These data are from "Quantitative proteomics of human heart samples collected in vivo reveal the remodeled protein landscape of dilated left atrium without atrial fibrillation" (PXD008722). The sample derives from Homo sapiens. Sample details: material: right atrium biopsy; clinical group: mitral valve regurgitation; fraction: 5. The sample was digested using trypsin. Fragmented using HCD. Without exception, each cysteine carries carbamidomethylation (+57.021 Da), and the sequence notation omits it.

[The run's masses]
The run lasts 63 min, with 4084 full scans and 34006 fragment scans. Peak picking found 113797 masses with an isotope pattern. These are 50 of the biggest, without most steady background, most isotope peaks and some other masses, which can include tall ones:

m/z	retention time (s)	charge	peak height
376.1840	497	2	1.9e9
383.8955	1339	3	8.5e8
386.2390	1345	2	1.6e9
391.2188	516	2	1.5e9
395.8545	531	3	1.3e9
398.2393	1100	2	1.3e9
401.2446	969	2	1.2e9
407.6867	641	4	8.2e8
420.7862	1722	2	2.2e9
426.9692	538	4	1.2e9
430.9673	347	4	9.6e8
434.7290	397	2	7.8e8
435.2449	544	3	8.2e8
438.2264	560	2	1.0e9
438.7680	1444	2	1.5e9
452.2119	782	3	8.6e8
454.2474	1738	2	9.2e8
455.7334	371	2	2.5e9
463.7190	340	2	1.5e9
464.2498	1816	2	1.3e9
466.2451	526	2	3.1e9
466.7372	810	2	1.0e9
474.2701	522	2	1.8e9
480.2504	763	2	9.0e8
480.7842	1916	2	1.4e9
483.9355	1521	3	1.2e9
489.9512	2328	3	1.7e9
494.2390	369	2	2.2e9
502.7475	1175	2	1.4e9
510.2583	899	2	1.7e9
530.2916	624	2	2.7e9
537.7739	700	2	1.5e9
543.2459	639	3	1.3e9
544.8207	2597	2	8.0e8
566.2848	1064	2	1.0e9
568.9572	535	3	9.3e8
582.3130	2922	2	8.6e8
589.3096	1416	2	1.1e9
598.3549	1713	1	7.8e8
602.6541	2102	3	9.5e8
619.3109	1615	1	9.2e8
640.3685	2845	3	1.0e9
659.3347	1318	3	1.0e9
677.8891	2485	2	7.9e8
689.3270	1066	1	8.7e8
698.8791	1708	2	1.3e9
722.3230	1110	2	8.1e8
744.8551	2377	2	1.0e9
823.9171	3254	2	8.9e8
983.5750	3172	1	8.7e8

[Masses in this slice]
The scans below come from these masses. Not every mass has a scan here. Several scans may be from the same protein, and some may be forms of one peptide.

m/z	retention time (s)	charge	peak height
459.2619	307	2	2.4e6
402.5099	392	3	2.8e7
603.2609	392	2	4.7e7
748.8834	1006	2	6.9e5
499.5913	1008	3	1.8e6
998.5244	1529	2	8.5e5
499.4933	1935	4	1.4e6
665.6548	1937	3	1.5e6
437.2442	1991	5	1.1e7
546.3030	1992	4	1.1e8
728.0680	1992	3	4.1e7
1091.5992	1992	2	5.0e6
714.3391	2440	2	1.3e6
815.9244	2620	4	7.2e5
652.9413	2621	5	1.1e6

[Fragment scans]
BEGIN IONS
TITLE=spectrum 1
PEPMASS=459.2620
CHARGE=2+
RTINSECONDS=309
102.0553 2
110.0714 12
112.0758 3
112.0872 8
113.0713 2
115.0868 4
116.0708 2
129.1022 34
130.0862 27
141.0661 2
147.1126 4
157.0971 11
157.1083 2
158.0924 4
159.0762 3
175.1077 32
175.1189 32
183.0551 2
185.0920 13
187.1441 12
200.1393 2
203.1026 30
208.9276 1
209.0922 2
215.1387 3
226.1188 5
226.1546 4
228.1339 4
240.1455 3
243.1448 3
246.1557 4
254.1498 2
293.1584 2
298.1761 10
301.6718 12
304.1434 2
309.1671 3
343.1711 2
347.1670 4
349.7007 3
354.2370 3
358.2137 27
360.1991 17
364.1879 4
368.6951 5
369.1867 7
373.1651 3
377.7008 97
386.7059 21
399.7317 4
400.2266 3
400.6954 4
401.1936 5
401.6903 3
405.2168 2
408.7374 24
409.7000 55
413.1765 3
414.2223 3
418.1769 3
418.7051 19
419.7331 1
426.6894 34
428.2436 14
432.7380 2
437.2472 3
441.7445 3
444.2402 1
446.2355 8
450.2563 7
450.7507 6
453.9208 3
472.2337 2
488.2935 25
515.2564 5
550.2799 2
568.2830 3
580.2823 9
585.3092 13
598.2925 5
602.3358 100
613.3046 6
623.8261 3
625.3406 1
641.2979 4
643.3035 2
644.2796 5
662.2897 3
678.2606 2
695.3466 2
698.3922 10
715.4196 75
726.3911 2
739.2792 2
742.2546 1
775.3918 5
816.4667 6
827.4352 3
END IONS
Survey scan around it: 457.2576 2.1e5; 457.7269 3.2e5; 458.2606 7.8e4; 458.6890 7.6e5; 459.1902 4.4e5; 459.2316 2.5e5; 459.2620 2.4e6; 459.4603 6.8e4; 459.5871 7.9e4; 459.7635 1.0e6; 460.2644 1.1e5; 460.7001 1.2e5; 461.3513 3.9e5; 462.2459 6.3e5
Rank 1: TTINKNAR (confident)
Peak assignments:
| m/z | ion |
|---|---|
| 602.34 | y5 |
| 715.42 | y6 |
| 175.11 | a2 |
| 175.12 | y1 |
| 203.10 | b2 |
| 358.21 | y6(2+) |
| 488.29 | y4 |
| 408.74 | y7(2+) |
| 360.20 | y3 |
| 585.31 | y5-NH3 |
| 185.09 | b2-H2O |
| 187.14 | int. TI-CO |
| 301.67 | y5(2+) |
| 298.18 | b3-H2O |
| 698.39 | y6-NH3 |
| 112.09 | R-NH3 immonium |
| 450.26 | precursor-H2O(2+) |
| 450.75 | precursor-NH3(2+) |
| 816.47 | y7 |
| 158.09 | y1-NH3 |
| 246.16 | y2 |
| 399.73 | y7-H2O(2+) |
| 228.13 | int. IN |
| 215.14 | int. TI |
| 349.70 | y6-NH3(2+) |
| 243.14 | int. NK |
| 400.23 | y7-NH3(2+) |
| 343.17 | y3-NH3 |
| 200.14 | int. IN-CO |
| 157.11 | y1-H2O |
| 293.16 | y5-NH3(2+) |

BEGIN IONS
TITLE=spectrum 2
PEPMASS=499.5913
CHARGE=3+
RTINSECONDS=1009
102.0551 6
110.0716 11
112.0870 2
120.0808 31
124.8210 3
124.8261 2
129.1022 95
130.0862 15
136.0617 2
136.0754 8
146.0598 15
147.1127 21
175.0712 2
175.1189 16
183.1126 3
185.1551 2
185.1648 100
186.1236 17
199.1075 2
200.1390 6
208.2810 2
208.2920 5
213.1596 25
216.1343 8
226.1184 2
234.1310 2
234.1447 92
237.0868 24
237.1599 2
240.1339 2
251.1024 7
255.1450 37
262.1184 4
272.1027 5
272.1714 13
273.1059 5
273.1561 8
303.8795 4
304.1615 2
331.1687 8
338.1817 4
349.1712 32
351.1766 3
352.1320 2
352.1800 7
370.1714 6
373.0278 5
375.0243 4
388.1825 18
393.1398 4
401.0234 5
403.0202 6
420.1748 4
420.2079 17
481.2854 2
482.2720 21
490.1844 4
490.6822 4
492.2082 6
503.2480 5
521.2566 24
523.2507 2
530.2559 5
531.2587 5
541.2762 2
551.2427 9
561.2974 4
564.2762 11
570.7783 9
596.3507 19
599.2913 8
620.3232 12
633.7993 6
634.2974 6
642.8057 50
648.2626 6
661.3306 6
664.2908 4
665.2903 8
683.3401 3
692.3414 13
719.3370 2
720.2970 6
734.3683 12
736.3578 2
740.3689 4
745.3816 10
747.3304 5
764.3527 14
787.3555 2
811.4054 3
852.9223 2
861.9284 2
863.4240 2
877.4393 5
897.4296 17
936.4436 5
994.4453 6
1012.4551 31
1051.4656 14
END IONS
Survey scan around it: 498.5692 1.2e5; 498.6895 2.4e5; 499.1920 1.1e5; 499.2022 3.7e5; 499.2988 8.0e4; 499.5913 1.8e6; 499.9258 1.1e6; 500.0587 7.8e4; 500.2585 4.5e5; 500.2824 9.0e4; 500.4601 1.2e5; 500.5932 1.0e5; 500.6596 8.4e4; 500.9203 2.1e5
Rank 1: IVSGKDYNVTAN(deam)SK (confident)
Peak assignments:
| m/z | ion |
|---|---|
| 185.16 | a2 |
| 129.10 | y1-H2O |
| 234.14 | y2 |
| 642.81 | y12(2+) |
| 255.15 | int. SGK-H2O |
| 349.17 | y3 |
| 1012.46 | y9 |
| 213.16 | b2 |
| 521.26 | y5 |
| 147.11 | y1 |
| 388.18 | int. SGKD |
| 897.43 | y8 |
| 186.12 | int. GK |
| 420.21 | y4 |
| 130.09 | y1-NH3 |
| 692.34 | y13(2+) |
| 734.37 | y7 |
| 620.32 | y6 |
| 745.38 | b7-H2O |
| 570.78 | y10(2+) |
| 136.08 | Y immonium |
| 216.13 | y2-H2O |
| 599.29 | y11(2+) |
| 273.16 | int. SGK |
| 634.30 | y12-NH3(2+) |
| 633.80 | y12-H2O(2+) |
| 492.21 | int. DYNV |
| 994.45 | y9-H2O |
| 877.44 | b8 |
| 503.25 | y5-H2O |
| 393.14 | int. DYN |
| 683.34 | y13-H2O(2+) |

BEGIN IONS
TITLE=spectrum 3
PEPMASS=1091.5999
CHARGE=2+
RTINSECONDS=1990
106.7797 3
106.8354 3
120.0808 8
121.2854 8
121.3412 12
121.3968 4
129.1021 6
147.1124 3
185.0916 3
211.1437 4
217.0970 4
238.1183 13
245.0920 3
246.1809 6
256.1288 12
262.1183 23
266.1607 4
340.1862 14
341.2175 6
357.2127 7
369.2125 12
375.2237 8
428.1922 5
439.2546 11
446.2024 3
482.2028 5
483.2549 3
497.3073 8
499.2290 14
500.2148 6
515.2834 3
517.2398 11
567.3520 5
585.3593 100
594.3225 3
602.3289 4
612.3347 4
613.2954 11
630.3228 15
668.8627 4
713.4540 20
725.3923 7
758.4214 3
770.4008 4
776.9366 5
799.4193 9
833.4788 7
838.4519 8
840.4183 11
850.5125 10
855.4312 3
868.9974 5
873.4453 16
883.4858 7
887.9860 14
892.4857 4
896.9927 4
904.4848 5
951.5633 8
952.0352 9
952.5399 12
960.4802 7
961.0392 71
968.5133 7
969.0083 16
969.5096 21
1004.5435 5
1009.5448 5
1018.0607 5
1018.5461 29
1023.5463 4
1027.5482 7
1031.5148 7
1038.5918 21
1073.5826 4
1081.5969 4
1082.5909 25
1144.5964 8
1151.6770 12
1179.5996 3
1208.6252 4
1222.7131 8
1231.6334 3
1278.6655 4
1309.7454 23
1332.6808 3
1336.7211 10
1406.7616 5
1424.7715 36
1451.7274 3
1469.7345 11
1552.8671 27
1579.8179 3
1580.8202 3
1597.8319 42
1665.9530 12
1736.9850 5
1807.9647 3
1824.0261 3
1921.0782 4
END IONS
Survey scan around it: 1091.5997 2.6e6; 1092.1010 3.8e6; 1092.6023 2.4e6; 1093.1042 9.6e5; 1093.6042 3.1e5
Rank 1: FNPSALKDSALSTHKPIEVK (confident)
Peak assignments:
| m/z | ion |
|---|---|
| 585.36 | y5 |
| 961.04 | y18(2+) |
| 1597.83 | b15 |
| 1424.77 | y13 |
| 1018.55 | b19(2+) |
| 1552.87 | y14 |
| 1082.59 | precursor-H2O(2+) |
| 1309.75 | y12 |
| 262.12 | b2 |
| 969.51 | b18(2+) M+1 |
| 1038.59 | y9 |
| 713.45 | y6 |
| 969.01 | b18(2+) |
| 873.45 | b8 |
| 630.32 | b6 |
| 499.23 | b5-H2O |
| 340.19 | int. PIE |
| 238.12 | int. PSA-H2O |
| 1665.95 | y15 |
| 952.54 | y18-H2O(2+) M+1 |
| 1151.68 | y10 |
| 256.13 | int. PSA |
| 369.21 | int. PSAL |
| 1469.73 | b14 |
| 439.25 | int. PIEV |
| 613.30 | b6-NH3 |
| 517.24 | b5 |
| 850.51 | y7 |
| 952.04 | y18-H2O(2+) |
| 799.42 | b15(2+) |
| 497.31 | int. PSALK |
| 120.08 | F immonium |
| 1222.71 | y11 |
| 375.22 | y3 |
| 951.56 | y8 |
| 1144.60 | b11 |
| 357.21 | y3-H2O |
| 833.48 | y15(2+) |
| 1031.51 | b10 |
| 960.48 | b9 |
| 246.18 | y2 |
| 129.10 | y1-H2O |
| 500.21 | b5-NH3 |
| 1018.06 | y19(2+) |
| 1406.76 | y13-H2O |
| 567.35 | y5-H2O |
| 869.00 | y16(2+) |
| 776.94 | y14(2+) |
| 428.19 | b4-H2O |
| 1009.54 | b19-H2O(2+) |
| 1736.99 | y16 |
| 904.48 | b17(2+) |
| 612.33 | int. PSALKD |
| 602.33 | a6 |
| 1921.08 | y18 |
| 266.16 | int. HK |
| 211.14 | int. PI |
| 1580.82 | b15-H2O M+1 |
| 185.09 | int. PS |
| 1824.03 | y17 |
| 1579.82 | b15-H2O |
| 446.20 | b4 |
| 1231.63 | b12 |
| 1451.73 | b14-H2O |
| 245.09 | b2-NH3 |
| 855.43 | b8-H2O |
| 147.11 | y1 |
| 1332.68 | b13 |
| 758.42 | b7 |
| 1807.96 | b17 |

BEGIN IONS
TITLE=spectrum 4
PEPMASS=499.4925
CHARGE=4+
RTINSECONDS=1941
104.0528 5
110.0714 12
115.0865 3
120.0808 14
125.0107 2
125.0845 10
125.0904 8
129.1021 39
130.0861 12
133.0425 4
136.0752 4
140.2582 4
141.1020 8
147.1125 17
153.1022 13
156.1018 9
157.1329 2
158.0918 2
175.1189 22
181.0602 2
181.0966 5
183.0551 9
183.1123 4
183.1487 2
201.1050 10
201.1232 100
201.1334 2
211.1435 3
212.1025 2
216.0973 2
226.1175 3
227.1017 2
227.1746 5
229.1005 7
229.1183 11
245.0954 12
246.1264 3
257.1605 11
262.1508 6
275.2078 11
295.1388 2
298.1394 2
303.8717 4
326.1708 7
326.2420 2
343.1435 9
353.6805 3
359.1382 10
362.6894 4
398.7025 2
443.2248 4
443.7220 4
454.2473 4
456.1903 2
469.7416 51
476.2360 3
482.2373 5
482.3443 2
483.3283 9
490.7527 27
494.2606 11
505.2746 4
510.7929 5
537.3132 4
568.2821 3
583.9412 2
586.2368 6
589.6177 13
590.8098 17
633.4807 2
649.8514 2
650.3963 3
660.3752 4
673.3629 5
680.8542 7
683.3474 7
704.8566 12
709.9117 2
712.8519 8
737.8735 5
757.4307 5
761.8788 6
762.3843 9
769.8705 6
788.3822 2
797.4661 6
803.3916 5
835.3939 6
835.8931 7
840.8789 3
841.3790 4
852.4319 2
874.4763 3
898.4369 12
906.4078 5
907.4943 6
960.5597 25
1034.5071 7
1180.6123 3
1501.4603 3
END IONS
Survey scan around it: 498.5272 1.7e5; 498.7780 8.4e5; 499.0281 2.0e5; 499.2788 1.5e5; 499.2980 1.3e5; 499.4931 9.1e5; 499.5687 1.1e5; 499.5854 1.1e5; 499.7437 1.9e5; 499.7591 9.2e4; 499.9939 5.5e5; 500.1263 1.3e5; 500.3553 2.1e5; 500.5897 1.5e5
Rank 1: DIPM(ox)NPMCIYRSPEKK (likely); or DIPMNPM(ox)CIYRSPEKK (unlikely)
The peaks do not settle the modification site.
Peak assignments, taking the likeliest candidate:
| m/z | ion |
|---|---|
| 201.12 | a2 |
| 129.10 | y1-H2O |
| 147.11 | y1 |
| 590.81 | y9(2+) |
| 589.62 | y14(3+) |
| 704.86 | y11(2+) |
| 130.09 | y1-NH3 |
| 275.21 | y2 |
| 229.12 | b2 |
| 359.14 | int. PM(ox)N |
| 762.38 | y12(2+) M+1 |
| 343.14 | int. NPM |
| 835.89 | y13(2+) M+1 |
| 326.17 | b3 |
| 761.88 | y12(2+) |
| 835.39 | y13(2+) |
| 907.49 | y7 |
| 803.39 | y13-CH4SO(2+) |
| 510.79 | y8(2+) |
| 104.05 | M immonium |
| 136.08 | Y immonium |
| 454.25 | y7(2+) |
| 133.04 | C(cam) immonium |
| 1180.61 | y9 |
| 456.19 | int. PM(ox)NP |

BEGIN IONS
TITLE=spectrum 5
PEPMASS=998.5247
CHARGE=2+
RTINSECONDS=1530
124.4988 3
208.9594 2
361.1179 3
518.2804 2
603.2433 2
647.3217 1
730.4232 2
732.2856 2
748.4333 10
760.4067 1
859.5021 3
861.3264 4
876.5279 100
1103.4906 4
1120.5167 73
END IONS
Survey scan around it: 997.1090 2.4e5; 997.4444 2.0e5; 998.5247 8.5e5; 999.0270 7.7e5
Rank 1: unassigned

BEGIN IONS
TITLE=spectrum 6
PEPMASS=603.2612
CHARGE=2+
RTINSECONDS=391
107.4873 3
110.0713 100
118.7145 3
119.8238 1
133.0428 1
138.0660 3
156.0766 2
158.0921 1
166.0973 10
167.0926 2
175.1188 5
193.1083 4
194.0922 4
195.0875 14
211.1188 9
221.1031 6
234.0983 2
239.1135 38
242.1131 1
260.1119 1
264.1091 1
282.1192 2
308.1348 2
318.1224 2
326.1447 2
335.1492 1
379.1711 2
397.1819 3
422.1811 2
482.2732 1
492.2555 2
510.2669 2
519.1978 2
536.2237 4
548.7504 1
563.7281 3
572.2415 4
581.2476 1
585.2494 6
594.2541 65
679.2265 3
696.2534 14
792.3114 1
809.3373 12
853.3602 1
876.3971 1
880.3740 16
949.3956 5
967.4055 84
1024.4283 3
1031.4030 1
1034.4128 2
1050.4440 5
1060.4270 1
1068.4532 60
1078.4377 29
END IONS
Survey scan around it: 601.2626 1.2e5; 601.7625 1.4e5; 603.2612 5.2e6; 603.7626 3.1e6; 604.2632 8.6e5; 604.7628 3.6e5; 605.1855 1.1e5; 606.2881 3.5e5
Rank 1: HTSALCNSCR (confident)
Peak assignments:
| m/z | ion |
|---|---|
| 110.07 | H immonium |
| 967.41 | y8 |
| 594.25 | precursor-H2O(2+) |
| 1068.45 | y9 |
| 239.11 | b2 |
| 880.37 | y7 |
| 696.25 | y5 |
| 809.34 | y6 |
| 211.12 | a2 |
| 221.10 | b2-H2O |
| 949.40 | y8-H2O |
| 175.12 | y1 |
| 1050.44 | y9-H2O |
| 536.22 | y4 |
| 679.23 | y5-NH3 |
| 397.18 | b4 |
| 379.17 | b4-H2O |
| 308.13 | b3-H2O |
| 318.12 | y2-NH3 |
| 519.20 | y4-NH3 |
| 510.27 | b5 |
| 492.26 | b5-H2O |
| 422.18 | y3 |
| 326.14 | b3 |
| 335.15 | y2 |
| 482.27 | a5 |
| 792.31 | y6-NH3 |
| 158.09 | y1-NH3 |
| 133.04 | C(cam) immonium |
| 1031.40 | b9 |
| 853.36 | b8-H2O |

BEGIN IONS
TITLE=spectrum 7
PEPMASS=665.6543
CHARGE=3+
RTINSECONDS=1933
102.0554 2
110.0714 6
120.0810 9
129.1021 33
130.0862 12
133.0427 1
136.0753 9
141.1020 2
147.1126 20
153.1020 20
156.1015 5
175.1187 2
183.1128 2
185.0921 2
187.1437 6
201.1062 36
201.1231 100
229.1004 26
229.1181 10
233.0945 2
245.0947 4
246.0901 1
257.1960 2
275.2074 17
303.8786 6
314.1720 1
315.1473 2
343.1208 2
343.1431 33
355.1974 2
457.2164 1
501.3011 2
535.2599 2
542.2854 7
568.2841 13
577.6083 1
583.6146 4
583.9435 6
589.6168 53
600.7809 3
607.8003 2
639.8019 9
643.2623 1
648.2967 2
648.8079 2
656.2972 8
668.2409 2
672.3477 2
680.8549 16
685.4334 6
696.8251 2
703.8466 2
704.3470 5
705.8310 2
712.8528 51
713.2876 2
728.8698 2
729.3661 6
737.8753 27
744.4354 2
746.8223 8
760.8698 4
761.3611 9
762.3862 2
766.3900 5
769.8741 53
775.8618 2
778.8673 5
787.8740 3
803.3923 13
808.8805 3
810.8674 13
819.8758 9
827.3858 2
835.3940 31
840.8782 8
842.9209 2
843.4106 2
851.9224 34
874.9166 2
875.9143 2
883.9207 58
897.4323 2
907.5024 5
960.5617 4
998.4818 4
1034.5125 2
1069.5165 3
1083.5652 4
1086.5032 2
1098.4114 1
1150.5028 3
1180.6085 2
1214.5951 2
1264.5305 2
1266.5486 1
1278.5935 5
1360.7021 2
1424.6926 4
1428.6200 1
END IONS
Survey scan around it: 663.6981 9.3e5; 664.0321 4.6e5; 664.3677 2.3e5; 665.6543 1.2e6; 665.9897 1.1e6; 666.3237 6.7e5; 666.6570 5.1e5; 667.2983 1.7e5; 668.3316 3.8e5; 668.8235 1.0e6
Rank 1: DIPMNPM(ox)CIYRSPEKK (confident)
Peak assignments:
| m/z | ion |
|---|---|
| 201.12 | a2 |
| 883.92 | y14(2+) |
| 589.62 | y14(3+) |
| 769.87 | y12(2+) |
| 712.85 | y11(2+) |
| 201.11 | int. PM-CO |
| 851.92 | y14-CH4SO(2+) |
| 129.10 | y1-H2O |
| 343.14 | int. PMN |
| 835.39 | y13(2+) |
| 737.88 | y12-CH4SO(2+) |
| 229.10 | int. PM |
| 147.11 | y1 |
| 275.21 | y2 |
| 680.85 | y11-CH4SO(2+) |
| 803.39 | y13-CH4SO(2+) |
| 130.09 | y1-NH3 |
| 229.12 | b2 |
| 761.36 | y12-NH3(2+) |
| 136.08 | Y immonium |
| 907.50 | y7 |
| 760.87 | y12-H2O(2+) |
| 245.09 | int. PM(ox) |
| 1424.69 | y11 |
| 257.20 | y2-H2O |
| 1360.70 | y11-CH4SO |
| 874.92 | y14-H2O(2+) |
| 1180.61 | y9 |
| 703.85 | y11-H2O(2+) |
| 185.09 | int. SP |
| 744.44 | y6 |
| 102.06 | E immonium |
| 355.20 | int. PEK |
| 501.30 | y4 |
| 246.09 | int. MN |
| 133.04 | C(cam) immonium |

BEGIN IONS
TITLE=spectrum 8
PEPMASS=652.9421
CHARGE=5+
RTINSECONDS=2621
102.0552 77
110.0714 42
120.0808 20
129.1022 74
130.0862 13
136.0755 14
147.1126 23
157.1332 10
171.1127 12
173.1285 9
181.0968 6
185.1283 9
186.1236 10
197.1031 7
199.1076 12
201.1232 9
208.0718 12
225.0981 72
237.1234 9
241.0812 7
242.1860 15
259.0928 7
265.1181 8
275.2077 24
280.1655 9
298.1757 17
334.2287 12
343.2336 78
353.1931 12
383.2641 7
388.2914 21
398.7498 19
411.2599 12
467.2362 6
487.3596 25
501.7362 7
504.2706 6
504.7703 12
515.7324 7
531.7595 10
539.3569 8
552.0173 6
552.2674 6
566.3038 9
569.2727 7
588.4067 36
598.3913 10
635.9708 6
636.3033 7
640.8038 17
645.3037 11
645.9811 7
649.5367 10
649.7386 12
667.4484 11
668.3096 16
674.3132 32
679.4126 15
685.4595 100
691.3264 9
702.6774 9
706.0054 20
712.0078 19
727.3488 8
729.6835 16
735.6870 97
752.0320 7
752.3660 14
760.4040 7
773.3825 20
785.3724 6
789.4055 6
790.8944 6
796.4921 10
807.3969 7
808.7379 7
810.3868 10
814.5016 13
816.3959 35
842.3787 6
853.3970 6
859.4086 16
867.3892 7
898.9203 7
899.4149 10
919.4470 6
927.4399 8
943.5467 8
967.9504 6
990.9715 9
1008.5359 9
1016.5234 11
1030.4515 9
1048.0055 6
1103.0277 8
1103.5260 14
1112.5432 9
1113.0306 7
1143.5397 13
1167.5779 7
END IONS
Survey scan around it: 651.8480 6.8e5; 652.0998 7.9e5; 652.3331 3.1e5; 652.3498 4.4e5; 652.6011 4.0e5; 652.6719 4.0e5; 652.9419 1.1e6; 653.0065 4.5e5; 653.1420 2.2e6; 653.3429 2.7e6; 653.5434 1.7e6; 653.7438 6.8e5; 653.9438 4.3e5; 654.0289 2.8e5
Rank 1: SHKNVADDYIHTAACLHSLALEEPTVIKK (confident)
Peak assignments:
| m/z | ion |
|---|---|
| 685.46 | y6 |
| 735.69 | b20(3+) |
| 343.23 | y6(2+) |
| 102.06 | E immonium |
| 129.10 | y1-H2O |
| 225.10 | b2 |
| 110.07 | H immonium |
| 588.41 | y5 |
| 816.40 | b22(3+) |
| 674.31 | b18(3+) |
| 487.36 | y4 |
| 275.21 | y2 |
| 147.11 | y1 |
| 388.29 | y3 |
| 773.38 | b21(3+) |
| 712.01 | b19(3+) |
| 398.75 | y7-H2O(2+) |
| 640.80 | b11(2+) |
| 298.18 | int. PTV |
| 859.41 | b23(3+) |
| 242.19 | int. IK |
| 752.37 | b7 |
| 136.08 | Y immonium |
| 1103.53 | b20(2+) M+1 |
| 814.50 | y7 |
| 1143.54 | b10 |
| 130.09 | y1-NH3 |
| 334.23 | y6-H2O(2+) |
| 171.11 | int. VA |
| 353.19 | b3 |
| 411.26 | int. PTVI |
| 649.74 | precursor-NH3(5+) M+1 |
| 199.11 | int. PT |
| 667.45 | y6-H2O |
| 645.30 | b17(3+) |
| 899.41 | b16(2+) M+1 |
| 649.54 | precursor-NH3(5+) |
| 796.49 | y7-H2O |
| 157.13 | int. LA-CO |
| 691.33 | b12(2+) |
| 201.12 | int. SL |
| 280.17 | int. PTV-H2O |
| 185.13 | int. LA |
| 1030.45 | b9 |
| 173.13 | int. SL-CO |
| 566.30 | b5 |
| 943.55 | y8 |
| 1103.03 | b20(2+) |
| 539.36 | int. PTVIK |
| 515.73 | b9(2+) |
| 867.39 | b8 |
| 241.08 | int. EE-H2O |
| 197.10 | a2 |
| 259.09 | int. EE |
| 898.92 | b16(2+) |
| 842.38 | b15(2+) |
| 181.10 | int. PT-H2O |
| 467.24 | b4 |

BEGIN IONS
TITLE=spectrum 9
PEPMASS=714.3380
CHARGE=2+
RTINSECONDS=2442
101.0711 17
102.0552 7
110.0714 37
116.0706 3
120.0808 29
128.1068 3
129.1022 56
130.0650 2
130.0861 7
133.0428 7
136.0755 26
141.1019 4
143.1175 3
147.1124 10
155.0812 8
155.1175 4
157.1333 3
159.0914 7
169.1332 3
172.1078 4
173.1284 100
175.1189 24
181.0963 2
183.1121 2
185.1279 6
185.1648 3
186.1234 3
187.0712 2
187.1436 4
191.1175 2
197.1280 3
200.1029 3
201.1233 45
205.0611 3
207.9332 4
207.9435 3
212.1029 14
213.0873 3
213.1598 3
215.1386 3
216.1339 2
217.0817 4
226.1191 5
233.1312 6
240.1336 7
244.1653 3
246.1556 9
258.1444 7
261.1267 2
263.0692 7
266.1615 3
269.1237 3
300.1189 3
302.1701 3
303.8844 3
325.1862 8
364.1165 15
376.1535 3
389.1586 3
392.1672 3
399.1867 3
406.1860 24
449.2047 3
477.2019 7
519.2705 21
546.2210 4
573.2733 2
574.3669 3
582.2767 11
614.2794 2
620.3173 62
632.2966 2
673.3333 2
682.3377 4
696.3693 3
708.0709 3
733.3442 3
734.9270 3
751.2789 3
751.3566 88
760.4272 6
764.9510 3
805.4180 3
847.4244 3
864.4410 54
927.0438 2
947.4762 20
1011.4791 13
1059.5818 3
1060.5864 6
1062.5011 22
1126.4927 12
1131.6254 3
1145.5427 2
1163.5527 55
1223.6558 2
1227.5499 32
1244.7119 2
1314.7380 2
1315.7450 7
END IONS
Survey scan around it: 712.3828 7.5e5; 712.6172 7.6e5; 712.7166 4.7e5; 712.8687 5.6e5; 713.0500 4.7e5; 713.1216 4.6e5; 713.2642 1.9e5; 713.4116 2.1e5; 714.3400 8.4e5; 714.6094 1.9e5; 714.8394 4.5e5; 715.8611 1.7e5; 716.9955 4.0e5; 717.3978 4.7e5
Rank 1: TVTDM(ox)LMTICAR (confident)
Peak assignments:
| m/z | ion |
|---|---|
| 173.13 | a2 |
| 751.36 | y6 |
| 620.32 | y5 |
| 1163.55 | y10-CH4SO |
| 864.44 | y7 |
| 201.12 | b2 |
| 1227.55 | y10 |
| 406.19 | y3 |
| 175.12 | y1 |
| 1062.50 | y9-CH4SO |
| 519.27 | y4 |
| 947.48 | y8-CH4SO |
| 364.12 | int. TDM(ox) |
| 1011.48 | y8 |
| 582.28 | y10-CH4SO(2+) |
| 246.16 | y2 |
| 133.04 | C(cam) immonium |
| 477.20 | int. TDM(ox)L |
| 263.07 | int. DM(ox) |
| 233.13 | int. M(ox)L-CO |
| 682.34 | precursor-CH4SO(2+) |
| 546.22 | b5-H2O |
| 187.14 | int. TI-CO |
| 217.08 | int. TD |
| 197.13 | int. TI-H2O |
| 376.15 | int. DM(ox)L |
| 302.17 | b3 |
| 392.17 | int. M(ox)LM |
| 399.19 | b4-H2O |
| 215.14 | int. TI |
| 389.16 | y3-NH3 |
| 733.34 | y6-H2O |
| 261.13 | int. M(ox)L |
| 614.28 | y10(2+) |
| 183.11 | b2-H2O |

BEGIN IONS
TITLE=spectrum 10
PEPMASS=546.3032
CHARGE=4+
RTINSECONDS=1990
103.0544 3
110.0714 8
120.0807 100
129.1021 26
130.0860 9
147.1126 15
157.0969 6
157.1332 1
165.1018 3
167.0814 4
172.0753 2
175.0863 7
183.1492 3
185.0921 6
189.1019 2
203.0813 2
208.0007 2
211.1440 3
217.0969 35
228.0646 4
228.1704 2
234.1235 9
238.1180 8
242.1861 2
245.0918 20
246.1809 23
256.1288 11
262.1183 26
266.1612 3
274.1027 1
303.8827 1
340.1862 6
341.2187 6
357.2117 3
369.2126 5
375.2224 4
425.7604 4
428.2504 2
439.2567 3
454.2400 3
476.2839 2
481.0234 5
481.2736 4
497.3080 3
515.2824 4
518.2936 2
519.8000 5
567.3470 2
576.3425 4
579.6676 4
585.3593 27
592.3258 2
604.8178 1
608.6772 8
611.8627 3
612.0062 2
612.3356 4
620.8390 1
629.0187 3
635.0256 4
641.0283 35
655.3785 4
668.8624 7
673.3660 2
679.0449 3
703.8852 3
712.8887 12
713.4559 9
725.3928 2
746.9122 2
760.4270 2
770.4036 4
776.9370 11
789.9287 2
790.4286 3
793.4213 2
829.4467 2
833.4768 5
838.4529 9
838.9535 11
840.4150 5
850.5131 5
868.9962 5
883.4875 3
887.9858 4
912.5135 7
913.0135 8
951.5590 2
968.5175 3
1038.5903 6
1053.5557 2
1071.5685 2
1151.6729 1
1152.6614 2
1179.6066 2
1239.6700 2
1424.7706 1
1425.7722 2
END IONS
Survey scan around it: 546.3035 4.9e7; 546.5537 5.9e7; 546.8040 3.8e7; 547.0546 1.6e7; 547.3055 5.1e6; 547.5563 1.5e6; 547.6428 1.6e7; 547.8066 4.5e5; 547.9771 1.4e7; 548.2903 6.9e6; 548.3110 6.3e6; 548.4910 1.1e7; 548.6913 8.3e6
Same neutral mass as scan 3, in a different charge state and at about the same time. Shared peaks include that scan's y7, y8, y9, y10, y13, y14(2+), y15(2+) and y16(2+).
Rank 1: FNPSALKDSALSTHKPIEVK (confident)
Peak assignments:
| m/z | ion |
|---|---|
| 120.08 | F immonium |
| 641.03 | y18(3+) |
| 585.36 | y5 |
| 129.10 | y1-H2O |
| 262.12 | b2 |
| 246.18 | y2 |
| 245.09 | b2-NH3 |
| 147.11 | y1 |
| 712.89 | y13(2+) |
| 776.94 | y14(2+) |
| 256.13 | int. PSA |
| 713.46 | y6 |
| 234.12 | a2 |
| 130.09 | y1-NH3 |
| 913.01 | y17(2+) M+1 |
| 608.68 | y17(3+) |
| 238.12 | int. PSA-H2O |
| 110.07 | H immonium |
| 912.51 | y17(2+) |
| 157.10 | int. PS-CO |
| 1038.59 | y9 |
| 340.19 | int. PIE |
| 185.09 | int. PS |
| 833.48 | y15(2+) |
| 519.80 | y9(2+) |
| 369.21 | int. PSAL |
| 850.51 | y7 |
| 481.02 | y18(4+) |
| 869.00 | y16(2+) |
| 425.76 | y7(2+) |
| 655.38 | y12(2+) |
| 481.27 | y18(4+) M+1 |
| 167.08 | int. PS-H2O |
| 576.34 | y10(2+) |
| 612.34 | int. PSALKD |
| 579.67 | y16(3+) |
| 375.22 | y3 |
| 611.86 | y11(2+) |
| 266.16 | int. HK |
| 183.15 | int. PI-CO |
| 357.21 | y3-H2O |
| 439.26 | int. PIEV |
| 703.89 | y13-H2O(2+) |
| 497.31 | int. PSALK |
| 211.14 | int. PI |
| 679.04 | y19(3+) |
| 454.24 | int. STHK |
| 567.35 | y5-H2O |
| 951.56 | y8 |
| 228.17 | y2-H2O |
| 428.25 | int. ALKD |
| 518.29 | y14(3+) |
| 476.28 | y8(2+) |
| 1425.77 | y13 M+1 |
| 242.19 | int. LK |
| 1151.67 | y10 |
| 274.10 | int. DSA |
| 1424.77 | y13 |

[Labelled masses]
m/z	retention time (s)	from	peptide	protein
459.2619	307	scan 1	TTINKNAR	RPL28
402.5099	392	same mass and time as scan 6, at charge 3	HTSALCNSCR	TLN1
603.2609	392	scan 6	HTSALCNSCR	TLN1
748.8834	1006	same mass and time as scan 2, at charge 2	IVSGKDYNVTAN(deam)SK	LDHA
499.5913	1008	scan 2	IVSGKDYNVTAN(deam)SK	LDHA
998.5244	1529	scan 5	no label	-
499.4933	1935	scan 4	DIPM(ox)NPMCIYRSPEKK (site uncertain)	SERPINC1
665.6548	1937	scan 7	DIPMNPM(ox)CIYRSPEKK	SERPINC1
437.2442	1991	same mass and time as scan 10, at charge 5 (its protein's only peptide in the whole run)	FNPSALKDSALSTHKPIEVK	LDB3 (or a close relative) (rests on one peptide)
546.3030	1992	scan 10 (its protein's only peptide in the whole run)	FNPSALKDSALSTHKPIEVK	LDB3 (or a close relative) (rests on one peptide)
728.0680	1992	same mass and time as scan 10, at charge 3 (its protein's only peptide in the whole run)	FNPSALKDSALSTHKPIEVK	LDB3 (or a close relative) (rests on one peptide)
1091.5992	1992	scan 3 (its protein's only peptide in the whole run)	FNPSALKDSALSTHKPIEVK	LDB3 (or a close relative) (rests on one peptide)
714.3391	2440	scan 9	TVTDM(ox)LMTICAR	TLN1
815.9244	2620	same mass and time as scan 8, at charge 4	SHKNVADDYIHTAACLHSLALEEPTVIKK	SNX5
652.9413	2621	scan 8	SHKNVADDYIHTAACLHSLALEEPTVIKK	SNX5

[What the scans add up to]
- Scans 6 and 9: 2 peptides of Talin-1 (TLN1, Q9Y490). These scans cover residues 107-118 and 1501-1510 of its 2541 residues.